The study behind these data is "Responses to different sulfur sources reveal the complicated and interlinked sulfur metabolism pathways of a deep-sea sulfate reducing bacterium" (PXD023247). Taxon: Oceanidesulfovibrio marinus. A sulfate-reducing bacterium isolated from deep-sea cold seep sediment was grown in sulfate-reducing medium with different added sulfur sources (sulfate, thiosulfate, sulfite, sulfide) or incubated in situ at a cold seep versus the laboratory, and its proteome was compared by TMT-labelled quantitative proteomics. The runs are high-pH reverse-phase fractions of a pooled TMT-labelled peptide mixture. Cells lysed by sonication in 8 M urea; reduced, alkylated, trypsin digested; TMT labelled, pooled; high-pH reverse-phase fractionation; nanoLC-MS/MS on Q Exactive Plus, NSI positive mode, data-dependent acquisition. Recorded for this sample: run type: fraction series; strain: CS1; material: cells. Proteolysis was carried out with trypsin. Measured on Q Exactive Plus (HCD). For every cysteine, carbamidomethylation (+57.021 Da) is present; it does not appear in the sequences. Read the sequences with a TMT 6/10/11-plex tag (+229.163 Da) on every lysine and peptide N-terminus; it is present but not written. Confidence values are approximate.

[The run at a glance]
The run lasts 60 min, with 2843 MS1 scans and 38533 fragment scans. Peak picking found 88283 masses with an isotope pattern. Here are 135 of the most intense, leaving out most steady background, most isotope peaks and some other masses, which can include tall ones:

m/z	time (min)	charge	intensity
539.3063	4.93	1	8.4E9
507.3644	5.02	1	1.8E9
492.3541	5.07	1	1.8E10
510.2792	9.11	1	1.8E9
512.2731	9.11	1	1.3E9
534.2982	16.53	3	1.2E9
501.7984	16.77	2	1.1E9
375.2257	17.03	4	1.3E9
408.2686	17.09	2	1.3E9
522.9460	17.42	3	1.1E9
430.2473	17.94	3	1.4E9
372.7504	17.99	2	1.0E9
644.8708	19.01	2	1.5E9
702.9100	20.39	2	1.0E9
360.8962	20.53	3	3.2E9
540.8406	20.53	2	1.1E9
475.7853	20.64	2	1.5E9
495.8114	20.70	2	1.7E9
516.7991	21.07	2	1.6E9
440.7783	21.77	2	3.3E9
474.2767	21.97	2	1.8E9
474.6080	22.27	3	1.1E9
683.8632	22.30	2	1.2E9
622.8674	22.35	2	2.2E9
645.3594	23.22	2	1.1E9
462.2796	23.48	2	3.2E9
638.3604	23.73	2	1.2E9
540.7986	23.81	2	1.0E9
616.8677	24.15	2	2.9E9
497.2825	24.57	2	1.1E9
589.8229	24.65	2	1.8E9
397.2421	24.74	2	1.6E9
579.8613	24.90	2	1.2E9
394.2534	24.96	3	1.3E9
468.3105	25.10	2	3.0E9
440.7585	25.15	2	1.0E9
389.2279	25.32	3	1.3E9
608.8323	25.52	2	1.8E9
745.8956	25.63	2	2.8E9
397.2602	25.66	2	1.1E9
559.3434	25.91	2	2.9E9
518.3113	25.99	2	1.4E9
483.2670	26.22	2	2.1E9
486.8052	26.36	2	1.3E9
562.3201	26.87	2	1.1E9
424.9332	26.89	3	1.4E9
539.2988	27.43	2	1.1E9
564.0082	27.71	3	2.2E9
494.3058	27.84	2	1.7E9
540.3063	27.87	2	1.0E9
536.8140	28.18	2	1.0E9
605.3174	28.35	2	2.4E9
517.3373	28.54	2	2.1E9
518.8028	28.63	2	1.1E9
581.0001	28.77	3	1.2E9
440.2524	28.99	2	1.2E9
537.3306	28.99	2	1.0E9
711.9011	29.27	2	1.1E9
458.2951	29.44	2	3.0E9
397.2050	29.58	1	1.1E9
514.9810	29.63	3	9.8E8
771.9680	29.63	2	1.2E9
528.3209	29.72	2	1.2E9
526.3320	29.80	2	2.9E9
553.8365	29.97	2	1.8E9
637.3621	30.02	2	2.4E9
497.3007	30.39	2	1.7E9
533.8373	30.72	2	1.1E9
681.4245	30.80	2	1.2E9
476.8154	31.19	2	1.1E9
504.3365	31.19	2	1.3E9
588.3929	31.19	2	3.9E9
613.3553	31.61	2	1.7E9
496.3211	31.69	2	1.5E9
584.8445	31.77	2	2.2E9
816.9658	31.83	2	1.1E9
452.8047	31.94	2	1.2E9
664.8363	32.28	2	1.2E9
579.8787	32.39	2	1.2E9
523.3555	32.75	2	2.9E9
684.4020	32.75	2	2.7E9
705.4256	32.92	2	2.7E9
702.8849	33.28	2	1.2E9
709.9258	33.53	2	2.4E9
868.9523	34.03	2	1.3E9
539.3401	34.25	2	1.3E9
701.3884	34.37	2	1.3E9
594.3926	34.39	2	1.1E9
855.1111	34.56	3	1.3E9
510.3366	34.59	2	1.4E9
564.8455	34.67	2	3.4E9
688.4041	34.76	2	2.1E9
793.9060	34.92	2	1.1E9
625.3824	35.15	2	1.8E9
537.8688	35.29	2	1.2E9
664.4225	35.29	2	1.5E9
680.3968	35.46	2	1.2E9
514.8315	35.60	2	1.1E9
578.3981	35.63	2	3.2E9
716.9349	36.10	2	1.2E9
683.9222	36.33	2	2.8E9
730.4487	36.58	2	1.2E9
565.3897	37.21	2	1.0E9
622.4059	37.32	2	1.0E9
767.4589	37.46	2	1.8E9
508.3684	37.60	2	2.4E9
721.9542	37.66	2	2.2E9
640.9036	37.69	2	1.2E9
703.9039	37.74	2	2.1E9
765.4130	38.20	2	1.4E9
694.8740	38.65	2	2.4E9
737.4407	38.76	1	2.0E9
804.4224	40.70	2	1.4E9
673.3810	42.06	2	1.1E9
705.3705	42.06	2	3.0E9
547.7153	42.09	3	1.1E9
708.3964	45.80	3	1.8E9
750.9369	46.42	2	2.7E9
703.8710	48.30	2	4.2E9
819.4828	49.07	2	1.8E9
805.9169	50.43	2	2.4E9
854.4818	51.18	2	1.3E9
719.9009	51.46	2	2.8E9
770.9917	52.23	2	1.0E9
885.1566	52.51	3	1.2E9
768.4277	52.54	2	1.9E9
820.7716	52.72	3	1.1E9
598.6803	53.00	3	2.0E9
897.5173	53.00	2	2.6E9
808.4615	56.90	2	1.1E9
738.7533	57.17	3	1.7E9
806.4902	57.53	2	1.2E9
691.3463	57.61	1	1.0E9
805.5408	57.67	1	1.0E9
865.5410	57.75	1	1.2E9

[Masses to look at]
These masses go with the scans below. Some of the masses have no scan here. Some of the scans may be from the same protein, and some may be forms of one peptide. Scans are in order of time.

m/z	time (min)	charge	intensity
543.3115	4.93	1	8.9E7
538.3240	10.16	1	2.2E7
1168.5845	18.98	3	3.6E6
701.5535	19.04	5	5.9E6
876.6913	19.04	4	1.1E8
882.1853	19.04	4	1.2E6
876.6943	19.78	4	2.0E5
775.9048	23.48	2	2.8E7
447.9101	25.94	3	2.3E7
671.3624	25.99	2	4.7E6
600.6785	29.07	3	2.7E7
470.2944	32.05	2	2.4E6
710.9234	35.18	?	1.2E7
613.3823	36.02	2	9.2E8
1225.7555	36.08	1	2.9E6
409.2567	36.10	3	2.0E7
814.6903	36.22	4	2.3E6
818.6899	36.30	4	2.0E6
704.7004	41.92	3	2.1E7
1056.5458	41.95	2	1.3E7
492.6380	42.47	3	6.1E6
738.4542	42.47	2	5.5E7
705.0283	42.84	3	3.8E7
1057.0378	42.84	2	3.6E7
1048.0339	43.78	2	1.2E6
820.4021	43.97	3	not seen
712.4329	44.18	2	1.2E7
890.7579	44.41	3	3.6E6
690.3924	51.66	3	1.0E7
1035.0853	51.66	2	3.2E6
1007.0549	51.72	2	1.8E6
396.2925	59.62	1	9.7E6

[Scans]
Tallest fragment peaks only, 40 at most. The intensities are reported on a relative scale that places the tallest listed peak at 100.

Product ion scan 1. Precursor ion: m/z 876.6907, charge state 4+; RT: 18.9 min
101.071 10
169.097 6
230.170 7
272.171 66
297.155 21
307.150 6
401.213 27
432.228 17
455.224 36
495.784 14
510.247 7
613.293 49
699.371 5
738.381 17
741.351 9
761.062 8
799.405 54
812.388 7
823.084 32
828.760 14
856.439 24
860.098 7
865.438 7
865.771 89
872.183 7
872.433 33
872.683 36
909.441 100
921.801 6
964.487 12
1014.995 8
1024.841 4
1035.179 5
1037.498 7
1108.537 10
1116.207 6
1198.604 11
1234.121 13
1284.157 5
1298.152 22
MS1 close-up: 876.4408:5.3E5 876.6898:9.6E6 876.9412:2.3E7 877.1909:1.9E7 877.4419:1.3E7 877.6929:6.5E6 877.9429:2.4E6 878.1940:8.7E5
Top hit: SDSNKPLCDRPGGGPVGQDAQPAQPDEPR, probability 90%
Protein: Alkyl hydroperoxide reductase C (DQK91_16965, A0A6P1ZCI2)
Fragment ions:
y2 +PR 272.171
y3 +E 401.213
y5 +PD 613.293
y5(2+) 307.150
y6 +Q 741.351
y7 +A 812.388
y8 +P 909.441
y8(2+) 455.224
y9 +Q 1037.498
y10 +A 1108.537
y20(2+) 1014.995
y27(3+) 1024.841
b2 +SD 432.228
b5(2+) +SNK 495.784
b9(2+) 738.381
b16(3+) 699.371
b18(3+) +GQ 761.062
b19(2+) +D 1198.604
b19(3+) 799.405
b20(2+) +A 1234.121
b20(3+) 823.084
b21(2+) +Q 1298.152
b21(3+) 865.771
b23(3+) +PA 921.801
b24(3+) +Q 964.487
b26(3+) +PD 1035.179
y9-18(2+) 510.247
b11-17(2+) 856.439
prec-18(4+) 872.183
prec-17(4+) 872.433
int PA 169.097
int AQP 297.155
imm Q 101.071
whole tag 230.170
prec-17(4+) 13C 872.683

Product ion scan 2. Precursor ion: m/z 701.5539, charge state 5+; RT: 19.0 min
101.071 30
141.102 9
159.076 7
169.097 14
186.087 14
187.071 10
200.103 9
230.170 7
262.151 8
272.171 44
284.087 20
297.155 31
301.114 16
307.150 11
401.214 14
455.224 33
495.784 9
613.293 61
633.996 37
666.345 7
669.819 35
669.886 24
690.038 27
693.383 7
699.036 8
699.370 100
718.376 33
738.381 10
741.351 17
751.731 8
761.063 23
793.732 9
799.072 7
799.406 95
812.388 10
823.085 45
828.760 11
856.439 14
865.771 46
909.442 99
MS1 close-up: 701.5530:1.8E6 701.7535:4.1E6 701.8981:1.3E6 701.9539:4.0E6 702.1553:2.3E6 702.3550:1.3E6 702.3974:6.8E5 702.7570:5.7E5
Same neutral mass as scan 1, at another charge and at about the same time. The peaks in common include scan 1's y2, y3, y5, y5(2+), y6, y7, y8 and y8(2+).
Top hit: SDSNKPLCDRPGGGPVGQDAQPAQPDEPR, probability 99%
Protein: Alkyl hydroperoxide reductase C (DQK91_16965, A0A6P1ZCI2)
Fragment ions:
y2 +PR 272.171
y3 +E 401.214
y5 +PD 613.293
y5(2+) 307.150
y6 +Q 741.351
y7 +A 812.388
y8 +P 909.442
y8(2+) 455.224
b5(2+) 495.784
b9(2+) 738.381
b14(3+) 633.996
b15(3+) +P 666.345
b16(3+) +V 699.370
b17(3+) +G 718.376
b18(3+) +Q 761.063
b19(3+) +D 799.406
b20(3+) +A 823.085
b21(3+) +Q 865.771
b11-17(2+) 856.439
int PA-28 141.102
int DA-28 159.076
int PA 169.097
int GQ 186.087
int DA 187.071
int AQ 200.103
int AQP 297.155
int GQD 301.114
imm Q 101.071
whole tag 230.170

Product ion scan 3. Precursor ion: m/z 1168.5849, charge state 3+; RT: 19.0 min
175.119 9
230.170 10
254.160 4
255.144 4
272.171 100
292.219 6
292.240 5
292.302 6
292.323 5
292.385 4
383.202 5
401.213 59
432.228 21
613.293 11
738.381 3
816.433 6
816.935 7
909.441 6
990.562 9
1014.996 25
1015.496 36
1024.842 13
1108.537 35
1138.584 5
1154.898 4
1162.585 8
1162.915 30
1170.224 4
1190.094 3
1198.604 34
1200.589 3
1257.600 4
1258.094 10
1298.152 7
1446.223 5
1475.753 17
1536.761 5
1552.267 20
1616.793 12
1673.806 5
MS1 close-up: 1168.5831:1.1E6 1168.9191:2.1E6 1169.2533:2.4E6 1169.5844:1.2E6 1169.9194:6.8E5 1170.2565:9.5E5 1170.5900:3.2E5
Same neutral mass as scan 2, in a different charge state and at about the same time. Recurring here: scan 2's b9(2+), y2, y3, y5 and y8.
Top hit: SDSNKPLCDRPGGGPVGQDAQPAQPDEPR, probability 90%
Protein: Alkyl hydroperoxide reductase C (DQK91_16965, A0A6P1ZCI2)
Fragment ions:
y1 +R 175.119
y2 +P 272.171
y3 +E 401.213
y5 +PD 613.293
y8 +PAQ 909.441
y10 +AQ 1108.537
y20(2+) 1014.996
y24(2+) 1257.600
y27(2+) +SNK 1536.761
y27(3+) 1024.842
b2 +SD 432.228
b5 +SNK 990.562
b9 1475.753
b9(2+) 738.381
b10(2+) +R 816.433
b19(2+) 1198.604
b21(2+) +AQ 1298.152
b24(2+) +PAQ 1446.223
b26(2+) +PD 1552.267
b27(2+) +E 1616.793
y2-18 254.160
y2-17 255.144
y3-18 383.202
b19-17(2+) 1190.094
prec-18(3+) 1162.585
prec-17(3+) 1162.915
whole tag 230.170
b10(2+) 13C 816.935
y20(2+) 13C 1015.496
y24(2+) 13C 1258.094

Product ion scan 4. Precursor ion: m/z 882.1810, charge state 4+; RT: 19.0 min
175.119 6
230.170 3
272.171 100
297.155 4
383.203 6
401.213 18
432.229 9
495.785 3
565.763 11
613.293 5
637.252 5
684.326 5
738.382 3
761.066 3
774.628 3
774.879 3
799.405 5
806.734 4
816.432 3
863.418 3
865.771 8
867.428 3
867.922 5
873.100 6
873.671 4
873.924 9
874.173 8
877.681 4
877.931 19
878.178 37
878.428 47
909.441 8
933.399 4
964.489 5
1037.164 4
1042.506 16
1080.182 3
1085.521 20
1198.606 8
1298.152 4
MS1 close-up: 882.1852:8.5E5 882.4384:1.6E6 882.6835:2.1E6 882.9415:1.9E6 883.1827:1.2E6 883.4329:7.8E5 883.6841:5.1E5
Top hit: none found

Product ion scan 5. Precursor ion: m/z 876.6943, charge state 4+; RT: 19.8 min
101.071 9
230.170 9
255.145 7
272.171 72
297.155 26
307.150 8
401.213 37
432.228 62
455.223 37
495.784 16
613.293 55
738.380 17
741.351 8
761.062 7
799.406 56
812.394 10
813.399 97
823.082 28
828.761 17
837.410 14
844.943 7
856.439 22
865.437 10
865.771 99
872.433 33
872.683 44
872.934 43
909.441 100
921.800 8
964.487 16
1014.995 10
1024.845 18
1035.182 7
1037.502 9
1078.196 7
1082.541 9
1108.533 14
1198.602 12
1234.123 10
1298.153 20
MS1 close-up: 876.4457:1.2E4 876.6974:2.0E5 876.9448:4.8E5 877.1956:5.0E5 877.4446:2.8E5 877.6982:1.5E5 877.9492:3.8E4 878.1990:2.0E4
Same precursor as scan 1. Recurring here: scan 1's y6, y7, y8, y8(2+), y9, y10, y20(2+) and y27(3+).
Top hit: SDSNKPLCDRPGGGPVGQDAQPAQPDEPR, probability 90%
Protein: Alkyl hydroperoxide reductase C (DQK91_16965, A0A6P1ZCI2)
Fragment ions:
y2 +PR 272.171
y3 +E 401.213
y5 +PD 613.293
y5(2+) 307.150
y6 +Q 741.351
y7 +A 812.394
y8 +P 909.441
y8(2+) 455.223
y9 +Q 1037.502
y10 +A 1108.533
y20(2+) 1014.995
y27(3+) 1024.845
b2 +SD 432.228
b5(2+) +SNK 495.784
b9(2+) 738.380
b18(3+) 761.062
b19(2+) +D 1198.602
b19(3+) 799.406
b20(2+) +A 1234.123
b20(3+) 823.082
b21(2+) +Q 1298.153
b21(3+) 865.771
b23(3+) +PA 921.800
b24(3+) +Q 964.487
b26(3+) +PD 1035.182
b27(3+) +E 1078.196
y2-17 255.145
b11-17(2+) 856.439
prec-17(4+) 872.433
int AQP 297.155
imm Q 101.071
whole tag 230.170
prec-17(4+) 13C 872.683
prec-17(4+) 13C2 872.934

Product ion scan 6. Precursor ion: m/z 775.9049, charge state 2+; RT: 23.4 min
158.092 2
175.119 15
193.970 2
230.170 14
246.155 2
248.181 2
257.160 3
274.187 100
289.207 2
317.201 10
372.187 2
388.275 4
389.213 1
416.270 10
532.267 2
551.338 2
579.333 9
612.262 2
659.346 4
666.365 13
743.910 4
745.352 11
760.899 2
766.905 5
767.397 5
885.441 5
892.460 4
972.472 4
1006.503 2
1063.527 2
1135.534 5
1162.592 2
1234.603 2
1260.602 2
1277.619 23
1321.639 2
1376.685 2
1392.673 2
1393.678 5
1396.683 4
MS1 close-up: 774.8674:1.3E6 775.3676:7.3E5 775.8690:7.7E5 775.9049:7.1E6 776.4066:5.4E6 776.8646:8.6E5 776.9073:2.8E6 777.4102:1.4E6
Top hit: SVYSPENGVDVR, probability 99%
Protein: Alkyl hydroperoxide reductase C (DQK91_16965, A0A6P1ZCI2)
Fragment ions:
y1 +R 175.119
y2 +V 274.187
y3 +D 389.213
y6 +NGV 659.346
y8 +PE 885.441
y9 +S 972.472
y10 +Y 1135.534
y11 +V 1234.603
b1 +S 317.201
b2 +V 416.270
b3 +Y 579.333
b4 +S 666.365
b6 +PE 892.460
b7 +N 1006.503
b8 +G 1063.527
b9 +V 1162.592
b10 +D 1277.619
b11 +V 1376.685
y1-17 158.092
y2-17 257.160
y3-17 372.187
b10-17 1260.602
a1 289.207
a2 388.275
a3 551.338
int PENGVD 612.262
whole tag 230.170

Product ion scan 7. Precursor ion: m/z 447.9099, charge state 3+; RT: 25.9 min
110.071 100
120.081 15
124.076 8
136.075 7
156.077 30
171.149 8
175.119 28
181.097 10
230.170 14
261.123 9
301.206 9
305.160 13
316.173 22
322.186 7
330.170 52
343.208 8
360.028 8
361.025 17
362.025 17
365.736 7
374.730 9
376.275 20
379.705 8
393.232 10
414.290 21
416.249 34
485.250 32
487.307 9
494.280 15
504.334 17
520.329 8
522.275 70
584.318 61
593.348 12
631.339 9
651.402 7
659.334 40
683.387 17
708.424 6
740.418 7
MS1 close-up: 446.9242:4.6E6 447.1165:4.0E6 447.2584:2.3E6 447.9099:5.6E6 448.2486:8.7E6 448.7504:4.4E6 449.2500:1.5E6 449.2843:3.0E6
Top hit: YEHVVYFR, probability 99%
Protein: Class I SAM-dependent methyltransferase (E8L03_13100, A0ABX6NHS8)
Fragment ions:
y1 +R 175.119
y2 +F 322.186
y3 +Y 485.250
y4 +V 584.318
y5 +V 683.387
b1 +Y 393.232
b2 +E 522.275
b3 +H 659.334
b3(2+) 330.170
b4(2+) +V 379.705
y2-17 305.160
a2 494.280
a3 631.339
imm H 110.071
imm F 120.081
imm Y 136.075
whole tag 230.170

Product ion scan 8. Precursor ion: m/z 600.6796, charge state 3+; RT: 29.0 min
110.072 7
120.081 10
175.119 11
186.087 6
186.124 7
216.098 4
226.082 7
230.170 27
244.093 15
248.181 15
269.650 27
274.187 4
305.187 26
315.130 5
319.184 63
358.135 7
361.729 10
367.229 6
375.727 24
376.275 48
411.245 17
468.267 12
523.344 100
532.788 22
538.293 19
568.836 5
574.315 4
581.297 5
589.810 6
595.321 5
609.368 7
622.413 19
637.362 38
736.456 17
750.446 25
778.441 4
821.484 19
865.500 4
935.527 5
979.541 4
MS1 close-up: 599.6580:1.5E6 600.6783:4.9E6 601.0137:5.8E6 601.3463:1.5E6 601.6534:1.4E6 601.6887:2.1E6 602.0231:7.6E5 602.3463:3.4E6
Top hit: HGNVLANENVFK, probability 99%
Protein: Class I SAM-dependent methyltransferase (E8L03_13100, A0ABX6NHS8)
Fragment ions:
y1 +K 376.275
y2 +F 523.344
y3 +V 622.413
y4 +N 736.456
y5 +E 865.500
y6 +N 979.541
b1 +H 367.229
b3 +GN 538.293
b3(2+) 269.650
b4 +V 637.362
b4(2+) 319.184
b5 +L 750.446
b5(2+) 375.727
b6 +A 821.484
b6(2+) 411.245
b7 +N 935.527
b7(2+) 468.267
b8(2+) +E 532.788
b9(2+) +N 589.810
b9-17(2+) 581.297
a4 609.368
int AN 186.087
int NE-28 216.098
int NE-18 226.082
int NE 244.093
int ANE 315.130
int NEN 358.135
imm H 110.072
imm F 120.081
whole tag 230.170

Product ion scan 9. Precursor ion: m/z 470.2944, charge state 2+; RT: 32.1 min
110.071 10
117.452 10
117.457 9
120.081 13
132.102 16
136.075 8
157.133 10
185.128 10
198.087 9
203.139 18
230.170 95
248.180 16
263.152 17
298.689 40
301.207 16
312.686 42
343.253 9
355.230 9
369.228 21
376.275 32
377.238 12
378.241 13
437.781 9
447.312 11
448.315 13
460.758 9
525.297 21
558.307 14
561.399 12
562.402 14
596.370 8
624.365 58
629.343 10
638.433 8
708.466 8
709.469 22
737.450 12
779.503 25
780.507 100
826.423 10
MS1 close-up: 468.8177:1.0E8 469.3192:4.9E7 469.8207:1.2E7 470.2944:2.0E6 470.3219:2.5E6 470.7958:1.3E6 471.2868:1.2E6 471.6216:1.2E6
Top hit: HTGVLAL, probability 95%
Protein: Cell division protein FtsA (ftsA, A0A6P1ZMZ6)
Fragment ions:
y1 +L 132.102
y2 +A 203.139
b3 +HTG 525.297
b4 +V 624.365
b4(2+) 312.686
b5 +L 737.450
b5(2+) 369.228
y2-18 185.128
a4 596.370
imm H 110.071
whole tag 230.170

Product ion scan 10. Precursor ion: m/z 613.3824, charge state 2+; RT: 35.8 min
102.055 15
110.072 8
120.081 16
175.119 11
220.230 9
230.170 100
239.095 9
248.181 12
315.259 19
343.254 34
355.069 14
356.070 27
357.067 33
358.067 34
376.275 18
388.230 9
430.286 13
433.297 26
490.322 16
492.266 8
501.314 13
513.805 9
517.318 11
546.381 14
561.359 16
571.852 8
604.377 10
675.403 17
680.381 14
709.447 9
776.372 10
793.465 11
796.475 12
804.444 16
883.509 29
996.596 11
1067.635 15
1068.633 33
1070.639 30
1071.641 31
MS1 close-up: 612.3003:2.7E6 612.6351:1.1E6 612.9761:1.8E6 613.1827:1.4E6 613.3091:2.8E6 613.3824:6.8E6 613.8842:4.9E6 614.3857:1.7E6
Top hit: LSSYLGK, probability 99%
Protein: Alkyl hydroperoxide reductase C (DQK91_16965, A0A6P1ZCI2)
Fragment ions:
y1 +K 376.275
y2 +G 433.297
y3 +L 546.381
y4 +Y 709.447
y5 +S 796.475
y6 +S 883.509
b1 +L 343.254
b2 +S 430.286
b3 +S 517.318
b4 +Y 680.381
b5 +L 793.465
a1 315.259
prec-18(2+) 604.377
whole tag 230.170

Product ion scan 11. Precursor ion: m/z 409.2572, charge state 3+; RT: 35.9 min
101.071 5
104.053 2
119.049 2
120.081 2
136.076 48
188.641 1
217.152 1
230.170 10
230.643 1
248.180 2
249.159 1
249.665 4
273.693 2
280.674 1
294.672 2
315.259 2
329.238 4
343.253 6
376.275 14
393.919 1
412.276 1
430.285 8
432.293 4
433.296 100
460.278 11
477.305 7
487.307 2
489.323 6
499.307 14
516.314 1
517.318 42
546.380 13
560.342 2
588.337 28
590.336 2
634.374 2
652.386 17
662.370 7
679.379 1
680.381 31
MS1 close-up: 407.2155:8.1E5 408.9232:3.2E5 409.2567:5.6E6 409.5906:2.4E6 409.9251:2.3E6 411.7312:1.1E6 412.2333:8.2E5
The same neutral mass as scan 10, in a different charge state and at about the same time. Shared peaks include scan 10's b1, b2, b3, b4, y1, y2 and y3.
Top hit: LSSYLGK, probability 99%
Protein: Alkyl hydroperoxide reductase C (DQK91_16965, A0A6P1ZCI2)
Fragment ions:
y1 +K 376.275
y1(2+) 188.641
y2 +G 433.296
y2(2+) 217.152
y3 +L 546.380
y3(2+) 273.693
b1 +L 343.253
b2 +S 430.285
b3 +S 517.318
b4 +Y 680.381
b2-18 412.276
b3-18 499.307
b4-18 662.370
a1 315.259
a3 489.323
a4 652.386
imm Y 136.076
whole tag 230.170

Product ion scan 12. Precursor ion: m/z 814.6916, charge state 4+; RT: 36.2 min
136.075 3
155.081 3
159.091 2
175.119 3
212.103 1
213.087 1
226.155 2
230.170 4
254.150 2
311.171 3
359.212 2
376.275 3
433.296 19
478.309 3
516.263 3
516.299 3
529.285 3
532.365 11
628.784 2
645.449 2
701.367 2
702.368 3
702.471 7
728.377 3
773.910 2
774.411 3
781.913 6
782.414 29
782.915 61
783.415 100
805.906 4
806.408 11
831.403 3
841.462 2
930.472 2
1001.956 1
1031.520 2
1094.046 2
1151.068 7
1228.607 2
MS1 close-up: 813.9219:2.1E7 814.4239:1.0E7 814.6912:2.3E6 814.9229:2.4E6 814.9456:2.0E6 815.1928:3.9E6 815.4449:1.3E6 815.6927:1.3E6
Top hit: ETQGGEVTPSGW(ox)RPGSTTLNPGVGLVGK, probability 20%; or ETQGGEVTPSGWRP(ox)GSTTLNPGVGLVGK, probability 15%; or something else, probability 65%
Protein: Alkyl hydroperoxide reductase C (DQK91_16965, A0A6P1ZCI2), if the peptide is right
Fragment ions (top candidate):
y1 +K 376.275
y2 +G 433.296
y3 +V 532.365
y4 +L 645.449
y5 +G 702.471
y8(2+) +PGV 478.309
b1 +E 359.212
b5 702.368
b6 +E 831.403
b7 +V 930.472
b8 +T 1031.520
b19(2+) 1094.046
b20(2+) +N 1151.068
int PGV 254.150
int PGVG 311.171
imm W 159.091
whole tag 230.170

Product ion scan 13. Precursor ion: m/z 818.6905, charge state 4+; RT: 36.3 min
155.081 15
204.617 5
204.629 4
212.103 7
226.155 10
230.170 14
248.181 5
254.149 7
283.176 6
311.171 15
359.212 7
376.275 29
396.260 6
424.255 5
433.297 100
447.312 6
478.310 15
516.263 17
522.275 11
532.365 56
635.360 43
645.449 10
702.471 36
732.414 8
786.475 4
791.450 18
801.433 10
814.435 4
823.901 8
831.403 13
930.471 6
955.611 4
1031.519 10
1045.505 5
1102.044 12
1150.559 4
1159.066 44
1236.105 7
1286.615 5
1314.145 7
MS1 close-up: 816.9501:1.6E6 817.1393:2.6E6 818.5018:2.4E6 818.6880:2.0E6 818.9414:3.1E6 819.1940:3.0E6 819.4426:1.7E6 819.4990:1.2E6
Top hit: ETQGGEVTPSGW(diox)RPGSTTLNPGVGLVGK, probability 80%; or something else, probability 20%
Protein: Alkyl hydroperoxide reductase C (DQK91_16965, A0A6P1ZCI2), if the peptide is right
Fragment ions:
y1 +K 376.275
y2 +G 433.297
y3 +V 532.365
y4 +L 645.449
y5 +G 702.471
y8 +PGV 955.611
y8(2+) 478.310
b1 +E 359.212
b6 831.403
b7 +V 930.471
b8 +T 1031.519
b13(2+) 823.901
b18(2+) 1045.505
b19(2+) +L 1102.044
b20(2+) +N 1159.066
b22(2+) +PG 1236.105
b24(2+) +VG 1314.145
b20-17(2+) 1150.559
int PG 155.081
int NP 212.103
int PGV 254.149
int PGVG 311.171
int PGVGL 424.255
whole tag 230.170

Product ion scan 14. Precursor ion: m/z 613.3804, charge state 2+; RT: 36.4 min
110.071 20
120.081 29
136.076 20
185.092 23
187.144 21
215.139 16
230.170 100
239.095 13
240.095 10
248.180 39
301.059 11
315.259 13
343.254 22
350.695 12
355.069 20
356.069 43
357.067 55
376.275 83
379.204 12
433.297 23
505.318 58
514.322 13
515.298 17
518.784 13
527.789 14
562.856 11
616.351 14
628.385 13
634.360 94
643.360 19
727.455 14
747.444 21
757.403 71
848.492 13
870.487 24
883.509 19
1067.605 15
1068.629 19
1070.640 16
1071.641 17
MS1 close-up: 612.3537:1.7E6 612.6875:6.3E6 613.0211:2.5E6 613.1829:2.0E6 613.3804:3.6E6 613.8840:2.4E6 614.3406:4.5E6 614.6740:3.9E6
Same neutral mass as scan 11, in a different charge state and at about the same time. The peaks in common include that scan's b1, y1 and y2.
Top hit: LSSYLGK, probability 95%
Protein: Alkyl hydroperoxide reductase C (DQK91_16965, A0A6P1ZCI2)
Fragment ions:
y1 +K 376.275
y2 +G 433.297
y6 883.509
b1 +L 343.254
a1 315.259
imm Y 136.076
whole tag 230.170

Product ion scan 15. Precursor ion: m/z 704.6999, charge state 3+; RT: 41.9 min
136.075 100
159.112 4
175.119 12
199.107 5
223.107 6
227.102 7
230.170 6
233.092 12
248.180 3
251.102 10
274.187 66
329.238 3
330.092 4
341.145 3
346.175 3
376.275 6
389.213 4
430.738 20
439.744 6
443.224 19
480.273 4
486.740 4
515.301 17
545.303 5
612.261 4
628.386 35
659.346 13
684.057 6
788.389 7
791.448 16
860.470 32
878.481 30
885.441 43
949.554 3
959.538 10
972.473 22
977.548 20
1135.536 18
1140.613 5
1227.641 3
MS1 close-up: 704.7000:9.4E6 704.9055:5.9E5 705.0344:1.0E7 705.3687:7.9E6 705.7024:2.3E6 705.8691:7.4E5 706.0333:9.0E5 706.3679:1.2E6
Against scan 6, the neutral mass is about 561.28 Da heavier. Recurring here: scan 6's y1, y2, y3, y6, y8, y9 and y10. Shifted by that mass: that scan's b1 to 878.481 (b6 here), b2 to 977.548 (b7 here), b3 to 1140.613 (b8 here), b4 to 1227.641 (b9 here).
Top hit: VGELYSVYSPENGVDVR, probability 99%
Protein: Alkyl hydroperoxide reductase C (DQK91_16965, A0A6P1ZCI2)
Fragment ions:
y1 +R 175.119
y2 +V 274.187
y3 +D 389.213
y5 +GV 545.303
y6 +N 659.346
y7 +E 788.389
y8 +P 885.441
y8(2+) 443.224
y9 +S 972.473
y9(2+) 486.740
y10 +Y 1135.536
b1 +V 329.238
b3 +GE 515.301
b4 +L 628.386
b5 +Y 791.448
b6 +S 878.481
b7 +V 977.548
b8 +Y 1140.613
b9 +S 1227.641
b6-18 860.470
b7-18 959.538
a7 949.554
int PE-28 199.107
int YS-28 223.107
int PE 227.102
int YS-18 233.092
int YS 251.102
int PEN 341.145
int PENGVD 612.261
imm Y 136.075
whole tag 230.170

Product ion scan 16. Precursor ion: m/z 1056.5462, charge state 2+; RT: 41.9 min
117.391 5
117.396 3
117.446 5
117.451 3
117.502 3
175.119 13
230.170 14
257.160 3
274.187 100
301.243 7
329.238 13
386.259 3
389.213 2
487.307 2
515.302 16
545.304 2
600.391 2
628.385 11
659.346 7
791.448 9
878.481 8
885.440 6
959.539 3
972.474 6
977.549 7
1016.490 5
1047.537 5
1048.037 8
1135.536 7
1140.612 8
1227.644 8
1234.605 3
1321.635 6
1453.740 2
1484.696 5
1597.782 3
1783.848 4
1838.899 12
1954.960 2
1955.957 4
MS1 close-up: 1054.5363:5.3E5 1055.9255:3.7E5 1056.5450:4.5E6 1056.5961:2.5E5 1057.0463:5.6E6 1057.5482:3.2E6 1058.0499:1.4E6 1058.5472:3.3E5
Same neutral mass as scan 15, at another charge and at about the same time. Recurring here: that scan's y1, y2, y3, y5, y6, y8, y9 and y10.
Top hit: VGELYSVYSPENGVDVR, probability 99%
Protein: Alkyl hydroperoxide reductase C (DQK91_16965, A0A6P1ZCI2)
Fragment ions:
y1 +R 175.119
y2 +V 274.187
y3 +D 389.213
y5 +GV 545.304
y6 +N 659.346
y8 +PE 885.440
y9 +S 972.474
y10 +Y 1135.536
y11 +V 1234.605
y12 +S 1321.635
y13 +Y 1484.696
y14 +L 1597.782
y16 +GE 1783.848
b1 +V 329.238
b2 +G 386.259
b3 +E 515.302
b4 +L 628.385
b5 +Y 791.448
b6 +S 878.481
b7 +V 977.549
b8 +Y 1140.612
b9 +S 1227.644
b11 +PE 1453.740
b15 1838.899
y2-17 257.160
b7-18 959.539
a1 301.243
a3 487.307
a4 600.391
prec-18(2+) 1047.537
prec-17(2+) 1048.037
whole tag 230.170

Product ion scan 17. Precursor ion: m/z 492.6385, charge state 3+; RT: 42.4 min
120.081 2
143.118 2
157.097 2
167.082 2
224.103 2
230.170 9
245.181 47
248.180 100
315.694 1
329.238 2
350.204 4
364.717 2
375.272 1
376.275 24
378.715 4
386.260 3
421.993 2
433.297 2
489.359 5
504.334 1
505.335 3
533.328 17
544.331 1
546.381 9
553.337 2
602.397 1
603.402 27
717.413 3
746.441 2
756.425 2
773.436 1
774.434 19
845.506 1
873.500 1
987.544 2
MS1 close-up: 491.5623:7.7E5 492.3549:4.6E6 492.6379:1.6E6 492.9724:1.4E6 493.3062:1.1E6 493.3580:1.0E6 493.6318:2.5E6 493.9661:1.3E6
Top hit: VGFPSGVGGLK, probability 99%
Protein: Cell division protein FtsA (ftsA, A0A6P1ZMZ6)
Fragment ions:
y1 +K 376.275
y2 +L 489.359
y2(2+) 245.181
y3 +G 546.381
y4 +G 603.402
b1 +V 329.238
b2 +G 386.260
b3 +F 533.328
b5 +PS 717.413
b6 +G 774.434
b7 +V 873.500
b9 +GG 987.544
b6-18 756.425
a3 505.335
a6 746.441
a7 845.506
int GV 157.097
imm F 120.081
whole tag 230.170

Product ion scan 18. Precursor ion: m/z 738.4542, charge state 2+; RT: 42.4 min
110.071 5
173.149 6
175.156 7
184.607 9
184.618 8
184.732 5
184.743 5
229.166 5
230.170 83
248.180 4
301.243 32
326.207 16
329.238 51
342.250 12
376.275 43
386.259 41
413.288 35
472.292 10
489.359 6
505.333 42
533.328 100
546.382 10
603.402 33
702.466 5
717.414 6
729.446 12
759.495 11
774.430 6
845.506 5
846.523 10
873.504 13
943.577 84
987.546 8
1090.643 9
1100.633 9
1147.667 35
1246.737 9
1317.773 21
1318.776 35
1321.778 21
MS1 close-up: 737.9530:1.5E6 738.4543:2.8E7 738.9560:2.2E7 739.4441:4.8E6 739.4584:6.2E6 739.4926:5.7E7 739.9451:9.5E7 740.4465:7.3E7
The same neutral mass as scan 17, in a different charge state and at about the same time. Recurring here: scan 17's b5, b6, b7, b9, y1, y2, y3 and y4.
Top hit: VGFPSGVGGLK, probability 99%
Protein: Cell division protein FtsA (ftsA, A0A6P1ZMZ6)
Fragment ions:
y1 +K 376.275
y2 +L 489.359
y3 +G 546.382
y4 +G 603.402
y5 +V 702.466
y6 +G 759.495
y7 +S 846.523
y8 +P 943.577
y8(2+) 472.292
y9 +F 1090.643
y10 +G 1147.667
b1 +V 329.238
b2 +G 386.259
b3 +F 533.328
b5 +PS 717.414
b6 +G 774.430
b7 +V 873.504
b9 +GG 987.546
b10 +L 1100.633
a1 301.243
a3 505.333
a7 845.506
prec-18(2+) 729.446
whole tag 230.170

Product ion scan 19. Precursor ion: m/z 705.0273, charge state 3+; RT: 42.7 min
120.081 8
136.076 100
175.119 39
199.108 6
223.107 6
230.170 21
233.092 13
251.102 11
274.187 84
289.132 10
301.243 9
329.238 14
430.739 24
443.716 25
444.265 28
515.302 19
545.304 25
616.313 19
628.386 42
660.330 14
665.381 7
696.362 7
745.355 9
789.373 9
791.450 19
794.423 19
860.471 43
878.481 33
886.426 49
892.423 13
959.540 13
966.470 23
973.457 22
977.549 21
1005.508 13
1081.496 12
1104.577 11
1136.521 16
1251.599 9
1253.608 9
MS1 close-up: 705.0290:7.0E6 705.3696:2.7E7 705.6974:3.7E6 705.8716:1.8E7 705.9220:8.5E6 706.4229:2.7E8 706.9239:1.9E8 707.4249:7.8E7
Compared with scan 15, this peptide measures about 0.98 Da heavier. Recurring here: scan 15's b3, b4, b5, b6, b7, y1, y2 and y5. Moved by the same mass, divided by the ion's charge: scan 15's y6 to 660.330, y7 to 789.373, y8 to 886.426, y8(2+) to 443.716, y9 to 973.457.
Top hit: VGELYSVYSPEN(deam)GVDVR, probability 99%
Protein: Alkyl hydroperoxide reductase C (DQK91_16965, A0A6P1ZCI2)
Fragment ions:
y1 +R 175.119
y2 +V 274.187
y5 +GVD 545.304
y6 +N(deam) 660.330
y7 +E 789.373
y8 +P 886.426
y8(2+) 443.716
y9 +S 973.457
y10 +Y 1136.521
b1 +V 329.238
b3 +GE 515.302
b4 +L 628.386
b5 +Y 791.450
b6 +S 878.481
b7 +V 977.549
b6-18 860.471
b7-18 959.540
a1 301.243
int YS-28 223.107
int YS-18 233.092
int YS 251.102
imm Y 136.076
whole tag 230.170

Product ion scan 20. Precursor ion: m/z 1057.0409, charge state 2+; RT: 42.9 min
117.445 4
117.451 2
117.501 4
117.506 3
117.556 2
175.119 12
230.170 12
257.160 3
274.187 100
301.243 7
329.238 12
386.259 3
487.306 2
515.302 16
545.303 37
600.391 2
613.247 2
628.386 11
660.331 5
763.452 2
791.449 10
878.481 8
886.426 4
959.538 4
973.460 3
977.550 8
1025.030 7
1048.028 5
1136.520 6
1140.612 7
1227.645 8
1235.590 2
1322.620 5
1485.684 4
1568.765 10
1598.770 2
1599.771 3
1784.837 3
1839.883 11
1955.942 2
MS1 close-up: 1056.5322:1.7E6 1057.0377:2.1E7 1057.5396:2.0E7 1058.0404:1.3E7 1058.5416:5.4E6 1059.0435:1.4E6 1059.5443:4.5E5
The same neutral mass as scan 19, in a different charge state and at about the same time. The peaks in common include scan 19's b7, y1, y2, y5, y6, y8, y9 and y10.
Top hit: VGELYSVYSPEN(deam)GVDVR, probability 99%
Protein: Alkyl hydroperoxide reductase C (DQK91_16965, A0A6P1ZCI2)
Fragment ions:
y1 +R 175.119
y2 +V 274.187
y5 +GVD 545.303
y6 +N(deam) 660.331
y8 +PE 886.426
y9 +S 973.460
y10 +Y 1136.520
y11 +V 1235.590
y12 +S 1322.620
y13 +Y 1485.684
y14 +L 1598.770
y16 +GE 1784.837
b1 +V 329.238
b2 +G 386.259
b3 +E 515.302
b4 +L 628.386
b5 +Y 791.449
b6 +S 878.481
b7 +V 977.550
b8 +Y 1140.612
b9 +S 1227.645
b12 +PEN(deam) 1568.765
b15 +GVD 1839.883
y2-17 257.160
b7-18 959.538
a1 301.243
a3 487.306
a4 600.391
a5 763.452
prec-18(2+) 1048.028
int PEN(deam)GVD 613.247
whole tag 230.170
y14 13C 1599.771

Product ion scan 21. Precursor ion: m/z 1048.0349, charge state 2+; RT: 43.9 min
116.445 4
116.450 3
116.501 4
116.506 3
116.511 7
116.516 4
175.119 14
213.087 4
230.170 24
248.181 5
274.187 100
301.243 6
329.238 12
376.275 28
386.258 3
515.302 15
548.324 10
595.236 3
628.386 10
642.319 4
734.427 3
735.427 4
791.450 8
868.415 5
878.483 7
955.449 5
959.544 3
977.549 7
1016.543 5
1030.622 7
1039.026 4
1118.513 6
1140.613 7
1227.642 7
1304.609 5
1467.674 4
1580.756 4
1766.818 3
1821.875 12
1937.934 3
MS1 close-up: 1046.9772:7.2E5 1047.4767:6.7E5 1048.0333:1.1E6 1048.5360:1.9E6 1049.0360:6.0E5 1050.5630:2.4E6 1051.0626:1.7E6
Against scan 16, this peptide measures about 17.02 Da lighter. Shared peaks include that scan's b4, b5, b6, b7, b8, b9, y1 and y2. Moved by the same mass: that scan's b15 to 1821.875, y6 to 642.319, y8 to 868.415, y9 to 955.449, y10 to 1118.513.
Top hit: VGELYSVYSPEN(-nh3)GVDVR, probability 70%; or something else, probability 30%
Protein: Alkyl hydroperoxide reductase C (DQK91_16965, A0A6P1ZCI2), if the peptide is right
Fragment ions:
y1 +R 175.119
y2 +V 274.187
y6 642.319
y8 +PE 868.415
y9 +S 955.449
y10 +Y 1118.513
y12 +SV 1304.609
y13 +Y 1467.674
y14 +L 1580.756
y16 +GE 1766.818
b1 +V 329.238
b2 +G 386.258
b3 +E 515.302
b4 +L 628.386
b5 +Y 791.450
b6 +S 878.483
b7 +V 977.549
b8 +Y 1140.613
b9 +S 1227.642
b15 1821.875
b7-18 959.544
a1 301.243
prec-18(2+) 1039.026
int PEN(-nh3)GVD 595.236
whole tag 230.170

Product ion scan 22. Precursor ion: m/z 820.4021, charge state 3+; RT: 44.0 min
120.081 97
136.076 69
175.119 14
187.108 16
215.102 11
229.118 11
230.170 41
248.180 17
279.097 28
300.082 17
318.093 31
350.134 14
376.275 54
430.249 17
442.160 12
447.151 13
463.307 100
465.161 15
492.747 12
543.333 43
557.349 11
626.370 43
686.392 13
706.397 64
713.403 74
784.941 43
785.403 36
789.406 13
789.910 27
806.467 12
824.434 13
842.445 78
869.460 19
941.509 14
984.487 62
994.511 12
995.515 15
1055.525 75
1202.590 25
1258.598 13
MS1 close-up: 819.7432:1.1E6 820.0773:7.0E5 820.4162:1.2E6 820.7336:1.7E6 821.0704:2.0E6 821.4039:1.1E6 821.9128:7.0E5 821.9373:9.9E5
Top hit: AEIYYDAFNSDVESYSK, probability 90%
Protein: Class I SAM-dependent methyltransferase (E8L03_13100, A0ABX6NHS8)
Fragment ions:
y1 +K 376.275
y2 +S 463.307
y3 +Y 626.370
y4 +S 713.403
y5 +E 842.445
y6 +V 941.509
b2 +AE 430.249
b3 +I 543.333
b4 +Y 706.397
b5 +Y 869.460
b6 +D 984.487
b7 +A 1055.525
b8 +F 1202.590
y5-18 824.434
int DV-28 187.108
int DV 215.102
int VE 229.118
int YD 279.097
int YDA 350.134
int YYD 442.160
imm F 120.081
imm Y 136.076
whole tag 230.170

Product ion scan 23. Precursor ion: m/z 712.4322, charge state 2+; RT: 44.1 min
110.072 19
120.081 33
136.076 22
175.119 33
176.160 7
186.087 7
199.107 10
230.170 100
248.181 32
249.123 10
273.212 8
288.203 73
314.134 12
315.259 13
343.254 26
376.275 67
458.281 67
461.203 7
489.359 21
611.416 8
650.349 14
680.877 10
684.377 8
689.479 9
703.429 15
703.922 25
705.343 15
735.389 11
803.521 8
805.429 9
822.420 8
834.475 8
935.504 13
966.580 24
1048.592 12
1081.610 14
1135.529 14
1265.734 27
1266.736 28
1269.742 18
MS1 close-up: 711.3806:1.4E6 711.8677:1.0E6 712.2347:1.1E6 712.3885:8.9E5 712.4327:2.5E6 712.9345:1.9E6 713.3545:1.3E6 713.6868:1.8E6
Top hit: LDYNSLLK, probability 99%
Protein: Class I SAM-dependent methyltransferase (E8L03_13100, A0ABX6NHS8)
Fragment ions:
y1 +K 376.275
y2 +L 489.359
y4 +SL 689.479
y5 +N 803.521
y6 +Y 966.580
y7 +D 1081.610
b1 +L 343.254
b2 +D 458.281
b4 +YN 735.389
b5 +S 822.420
b6 +L 935.504
b7 +L 1048.592
a1 315.259
prec-18(2+) 703.429
prec-17(2+) 703.922
imm Y 136.076
whole tag 230.170

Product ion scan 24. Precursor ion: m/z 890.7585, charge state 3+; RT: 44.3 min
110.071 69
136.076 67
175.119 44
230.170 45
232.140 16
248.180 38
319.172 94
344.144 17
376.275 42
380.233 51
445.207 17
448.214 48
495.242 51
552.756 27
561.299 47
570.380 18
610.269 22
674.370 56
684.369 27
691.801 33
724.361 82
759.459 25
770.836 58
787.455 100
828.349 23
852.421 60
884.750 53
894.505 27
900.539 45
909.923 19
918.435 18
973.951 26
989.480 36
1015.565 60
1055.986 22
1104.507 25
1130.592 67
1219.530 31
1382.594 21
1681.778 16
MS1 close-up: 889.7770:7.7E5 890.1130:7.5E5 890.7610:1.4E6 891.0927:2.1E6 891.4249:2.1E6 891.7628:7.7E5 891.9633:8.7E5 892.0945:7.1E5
Top hit: Q(-nh3)LYGILDDGTYDDHQYLESGR, probability 70%; or something else, probability 30%
Protein: Class I SAM-dependent methyltransferase (E8L03_13100, A0ABX6NHS8), if the peptide is right
Fragment ions:
y1 +R 175.119
y2 +G 232.140
y3 +S 319.172
y4 +E 448.214
y5 +L 561.299
y6 +Y 724.361
y7 +Q 852.421
y8 +H 989.480
y8(2+) 495.242
y9 +D 1104.507
y9(2+) 552.756
y10 +D 1219.530
y10(2+) 610.269
y11 +Y 1382.594
y11(2+) 691.801
y13(2+) +GT 770.836
y14(2+) +D 828.349
b4 674.370
b5 +I 787.455
b6 +L 900.539
b7 +D 1015.565
b8 +D 1130.592
b13 1681.778
b14(2+) +H 909.923
b15(2+) +Q 973.951
a5 759.459
prec-18(3+) 884.750
int LDD 344.144
imm H 110.071
imm Y 136.076
whole tag 230.170

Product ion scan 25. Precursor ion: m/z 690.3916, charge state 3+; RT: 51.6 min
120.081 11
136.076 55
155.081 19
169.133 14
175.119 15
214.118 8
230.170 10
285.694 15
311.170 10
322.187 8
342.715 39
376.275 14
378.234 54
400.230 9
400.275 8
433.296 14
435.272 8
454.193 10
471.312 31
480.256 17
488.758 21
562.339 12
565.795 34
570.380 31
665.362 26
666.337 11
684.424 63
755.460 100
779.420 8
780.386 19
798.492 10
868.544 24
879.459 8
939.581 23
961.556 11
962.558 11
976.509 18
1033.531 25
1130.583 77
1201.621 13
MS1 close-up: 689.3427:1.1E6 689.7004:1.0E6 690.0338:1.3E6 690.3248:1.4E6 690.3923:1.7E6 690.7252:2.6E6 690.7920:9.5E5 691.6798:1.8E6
Top hit: GIAVNAIAPGPVDTELFR, probability 99%
Protein: SDR family oxidoreductase (E8L03_11175, A0ABX6NFR4)
Fragment ions:
y1 +R 175.119
y2 +F 322.187
y3 +L 435.272
y5 +TE 665.362
y6 +D 780.386
y7 +V 879.459
y8 +P 976.509
y8(2+) 488.758
y9 +G 1033.531
y10 +P 1130.583
y10(2+) 565.795
y11 +A 1201.621
b2 +GI 400.275
b3 +A 471.312
b4 +V 570.380
b5 +N 684.424
b6 +A 755.460
b7 +I 868.544
b8 +A 939.581
int PG 155.081
int VN 214.118
imm F 120.081
whole tag 230.170

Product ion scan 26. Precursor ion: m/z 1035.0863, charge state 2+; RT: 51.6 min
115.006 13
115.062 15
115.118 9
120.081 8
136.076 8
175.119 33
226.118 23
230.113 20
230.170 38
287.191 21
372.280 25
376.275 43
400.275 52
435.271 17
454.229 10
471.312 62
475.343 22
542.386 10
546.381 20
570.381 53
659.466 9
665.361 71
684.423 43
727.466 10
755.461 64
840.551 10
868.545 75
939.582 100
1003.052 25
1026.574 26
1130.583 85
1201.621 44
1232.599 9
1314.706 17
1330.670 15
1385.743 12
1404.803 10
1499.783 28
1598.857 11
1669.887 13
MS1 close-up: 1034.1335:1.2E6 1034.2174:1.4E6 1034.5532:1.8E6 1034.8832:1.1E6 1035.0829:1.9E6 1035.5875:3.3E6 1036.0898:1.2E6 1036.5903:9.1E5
Same neutral mass as scan 25, in a different charge state and at about the same time. Shared peaks include that scan's b6, b7, b8, y1, y3, y5, y10 and y11.
Top hit: GIAVNAIAPGPVDTELFR, probability 99%
Protein: SDR family oxidoreductase (E8L03_11175, A0ABX6NFR4)
Fragment ions:
y1 +R 175.119
y3 +LF 435.271
y5 +TE 665.361
y10 1130.583
y11 +A 1201.621
y12 +I 1314.706
y13 +A 1385.743
y14 +N 1499.783
y15 +V 1598.857
y16 +A 1669.887
b1 +G 287.191
b2 +I 400.275
b3 +A 471.312
b4 +V 570.381
b5 +N 684.423
b6 +A 755.461
b7 +I 868.545
b8 +A 939.582
b13 1404.803
a2 372.280
a4 542.386
a6 727.466
a7 840.551
prec-17(2+) 1026.574
int APG 226.118
imm F 120.081
whole tag 230.170

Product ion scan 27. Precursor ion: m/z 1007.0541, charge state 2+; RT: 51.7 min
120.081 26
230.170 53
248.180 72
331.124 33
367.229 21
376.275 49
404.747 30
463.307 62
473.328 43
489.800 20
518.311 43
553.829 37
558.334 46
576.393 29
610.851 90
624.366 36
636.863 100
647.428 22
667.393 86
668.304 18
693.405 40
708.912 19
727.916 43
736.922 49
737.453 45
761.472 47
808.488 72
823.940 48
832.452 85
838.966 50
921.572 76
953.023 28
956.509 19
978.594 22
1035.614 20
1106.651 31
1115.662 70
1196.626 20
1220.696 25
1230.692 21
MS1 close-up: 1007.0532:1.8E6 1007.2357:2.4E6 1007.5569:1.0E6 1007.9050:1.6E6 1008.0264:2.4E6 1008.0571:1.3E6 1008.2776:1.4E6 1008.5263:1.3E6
Top hit: HTGVLALGGANLTNDIAF, probability 99%
Protein: Cell division protein FtsA (ftsA, A0A6P1ZMZ6)
Fragment ions:
b1 +H 367.229
b4 +TGV 624.366
b5 +L 737.453
b6 +A 808.488
b7 +L 921.572
b8 +G 978.594
b9 +G 1035.614
b9(2+) 518.311
b10 +A 1106.651
b10(2+) 553.829
b11 +N 1220.696
b11(2+) 610.851
b12(2+) +L 667.393
b15(2+) +TND 832.452
b13-18(2+) 708.912
b15-17(2+) 823.940
int TND 331.124
imm F 120.081
whole tag 230.170

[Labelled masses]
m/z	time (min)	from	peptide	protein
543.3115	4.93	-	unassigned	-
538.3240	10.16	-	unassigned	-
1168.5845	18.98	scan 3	SDSNKPLCDRPGGGPVGQDAQPAQPDEPR	Alkyl hydroperoxide reductase C (A0A6P1ZCI2)
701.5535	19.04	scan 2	SDSNKPLCDRPGGGPVGQDAQPAQPDEPR	Alkyl hydroperoxide reductase C (A0A6P1ZCI2)
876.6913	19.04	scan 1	SDSNKPLCDRPGGGPVGQDAQPAQPDEPR	Alkyl hydroperoxide reductase C (A0A6P1ZCI2)
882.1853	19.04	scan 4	unassigned	-
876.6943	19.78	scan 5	SDSNKPLCDRPGGGPVGQDAQPAQPDEPR	Alkyl hydroperoxide reductase C (A0A6P1ZCI2)
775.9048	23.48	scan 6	SVYSPENGVDVR	Alkyl hydroperoxide reductase C (A0A6P1ZCI2)
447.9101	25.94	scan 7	YEHVVYFR	Class I SAM-dependent methyltransferase (A0ABX6NHS8)
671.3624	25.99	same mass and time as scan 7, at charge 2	YEHVVYFR	Class I SAM-dependent methyltransferase (A0ABX6NHS8)
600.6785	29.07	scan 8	HGNVLANENVFK	Class I SAM-dependent methyltransferase (A0ABX6NHS8)
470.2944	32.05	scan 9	HTGVLAL	ftsA
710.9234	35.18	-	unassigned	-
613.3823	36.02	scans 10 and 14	LSSYLGK	Alkyl hydroperoxide reductase C (A0A6P1ZCI2)
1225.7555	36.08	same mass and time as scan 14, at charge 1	LSSYLGK	Alkyl hydroperoxide reductase C (A0A6P1ZCI2)
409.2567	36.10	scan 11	LSSYLGK	Alkyl hydroperoxide reductase C (A0A6P1ZCI2)
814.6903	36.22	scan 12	ETQGGEVTPSGW(ox)RPGSTTLNPGVGLVGK (only a guess)	Alkyl hydroperoxide reductase C (A0A6P1ZCI2), if the peptide is right
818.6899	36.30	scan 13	ETQGGEVTPSGW(diox)RPGSTTLNPGVGLVGK (uncertain)	Alkyl hydroperoxide reductase C (A0A6P1ZCI2), if the peptide is right
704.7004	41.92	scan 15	VGELYSVYSPENGVDVR	Alkyl hydroperoxide reductase C (A0A6P1ZCI2)
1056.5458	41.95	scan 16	VGELYSVYSPENGVDVR	Alkyl hydroperoxide reductase C (A0A6P1ZCI2)
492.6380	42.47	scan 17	VGFPSGVGGLK	ftsA
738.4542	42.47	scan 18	VGFPSGVGGLK	ftsA
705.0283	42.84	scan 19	VGELYSVYSPEN(deam)GVDVR	Alkyl hydroperoxide reductase C (A0A6P1ZCI2)
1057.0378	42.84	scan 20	VGELYSVYSPEN(deam)GVDVR	Alkyl hydroperoxide reductase C (A0A6P1ZCI2)
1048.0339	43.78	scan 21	VGELYSVYSPEN(-nh3)GVDVR (uncertain)	Alkyl hydroperoxide reductase C (A0A6P1ZCI2), if the peptide is right
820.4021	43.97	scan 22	AEIYYDAFNSDVESYSK	Class I SAM-dependent methyltransferase (A0ABX6NHS8)
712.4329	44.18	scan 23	LDYNSLLK	Class I SAM-dependent methyltransferase (A0ABX6NHS8)
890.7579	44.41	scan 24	Q(-nh3)LYGILDDGTYDDHQYLESGR (uncertain)	Class I SAM-dependent methyltransferase (A0ABX6NHS8), if the peptide is right
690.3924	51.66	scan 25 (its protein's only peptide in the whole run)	GIAVNAIAPGPVDTELFR	SDR family oxidoreductase (A0ABX6NFR4) (rests on one peptide)
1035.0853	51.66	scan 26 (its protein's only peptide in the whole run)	GIAVNAIAPGPVDTELFR	SDR family oxidoreductase (A0ABX6NFR4) (rests on one peptide)
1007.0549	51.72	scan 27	HTGVLALGGANLTNDIAF	ftsA
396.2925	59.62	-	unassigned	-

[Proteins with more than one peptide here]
- Scans 1, 2, 3, 5, 6, 10, 11, 14, 15, 16, 19 and 20: 4 peptides of Alkyl hydroperoxide reductase C (DQK91_16965, A0A6P1ZCI2). These scans cover residues 2-30, 64-70 and 146-162 of its 241 residues. Scans 12, 13 and 21 may belong here too.
- Scans 7, 8, 22 and 23: 4 peptides of Class I SAM-dependent methyltransferase (E8L03_13100, A0ABX6NHS8). These scans cover residues 4-20, 93-100, 243-254 and 263-270 of its 302 residues. Scan 24 may belong here too.
- Scans 9, 17, 18 and 27: 3 peptides of Cell division protein FtsA (ftsA, A0A6P1ZMZ6). These scans cover residues 224-241 and 347-357 of its 408 residues.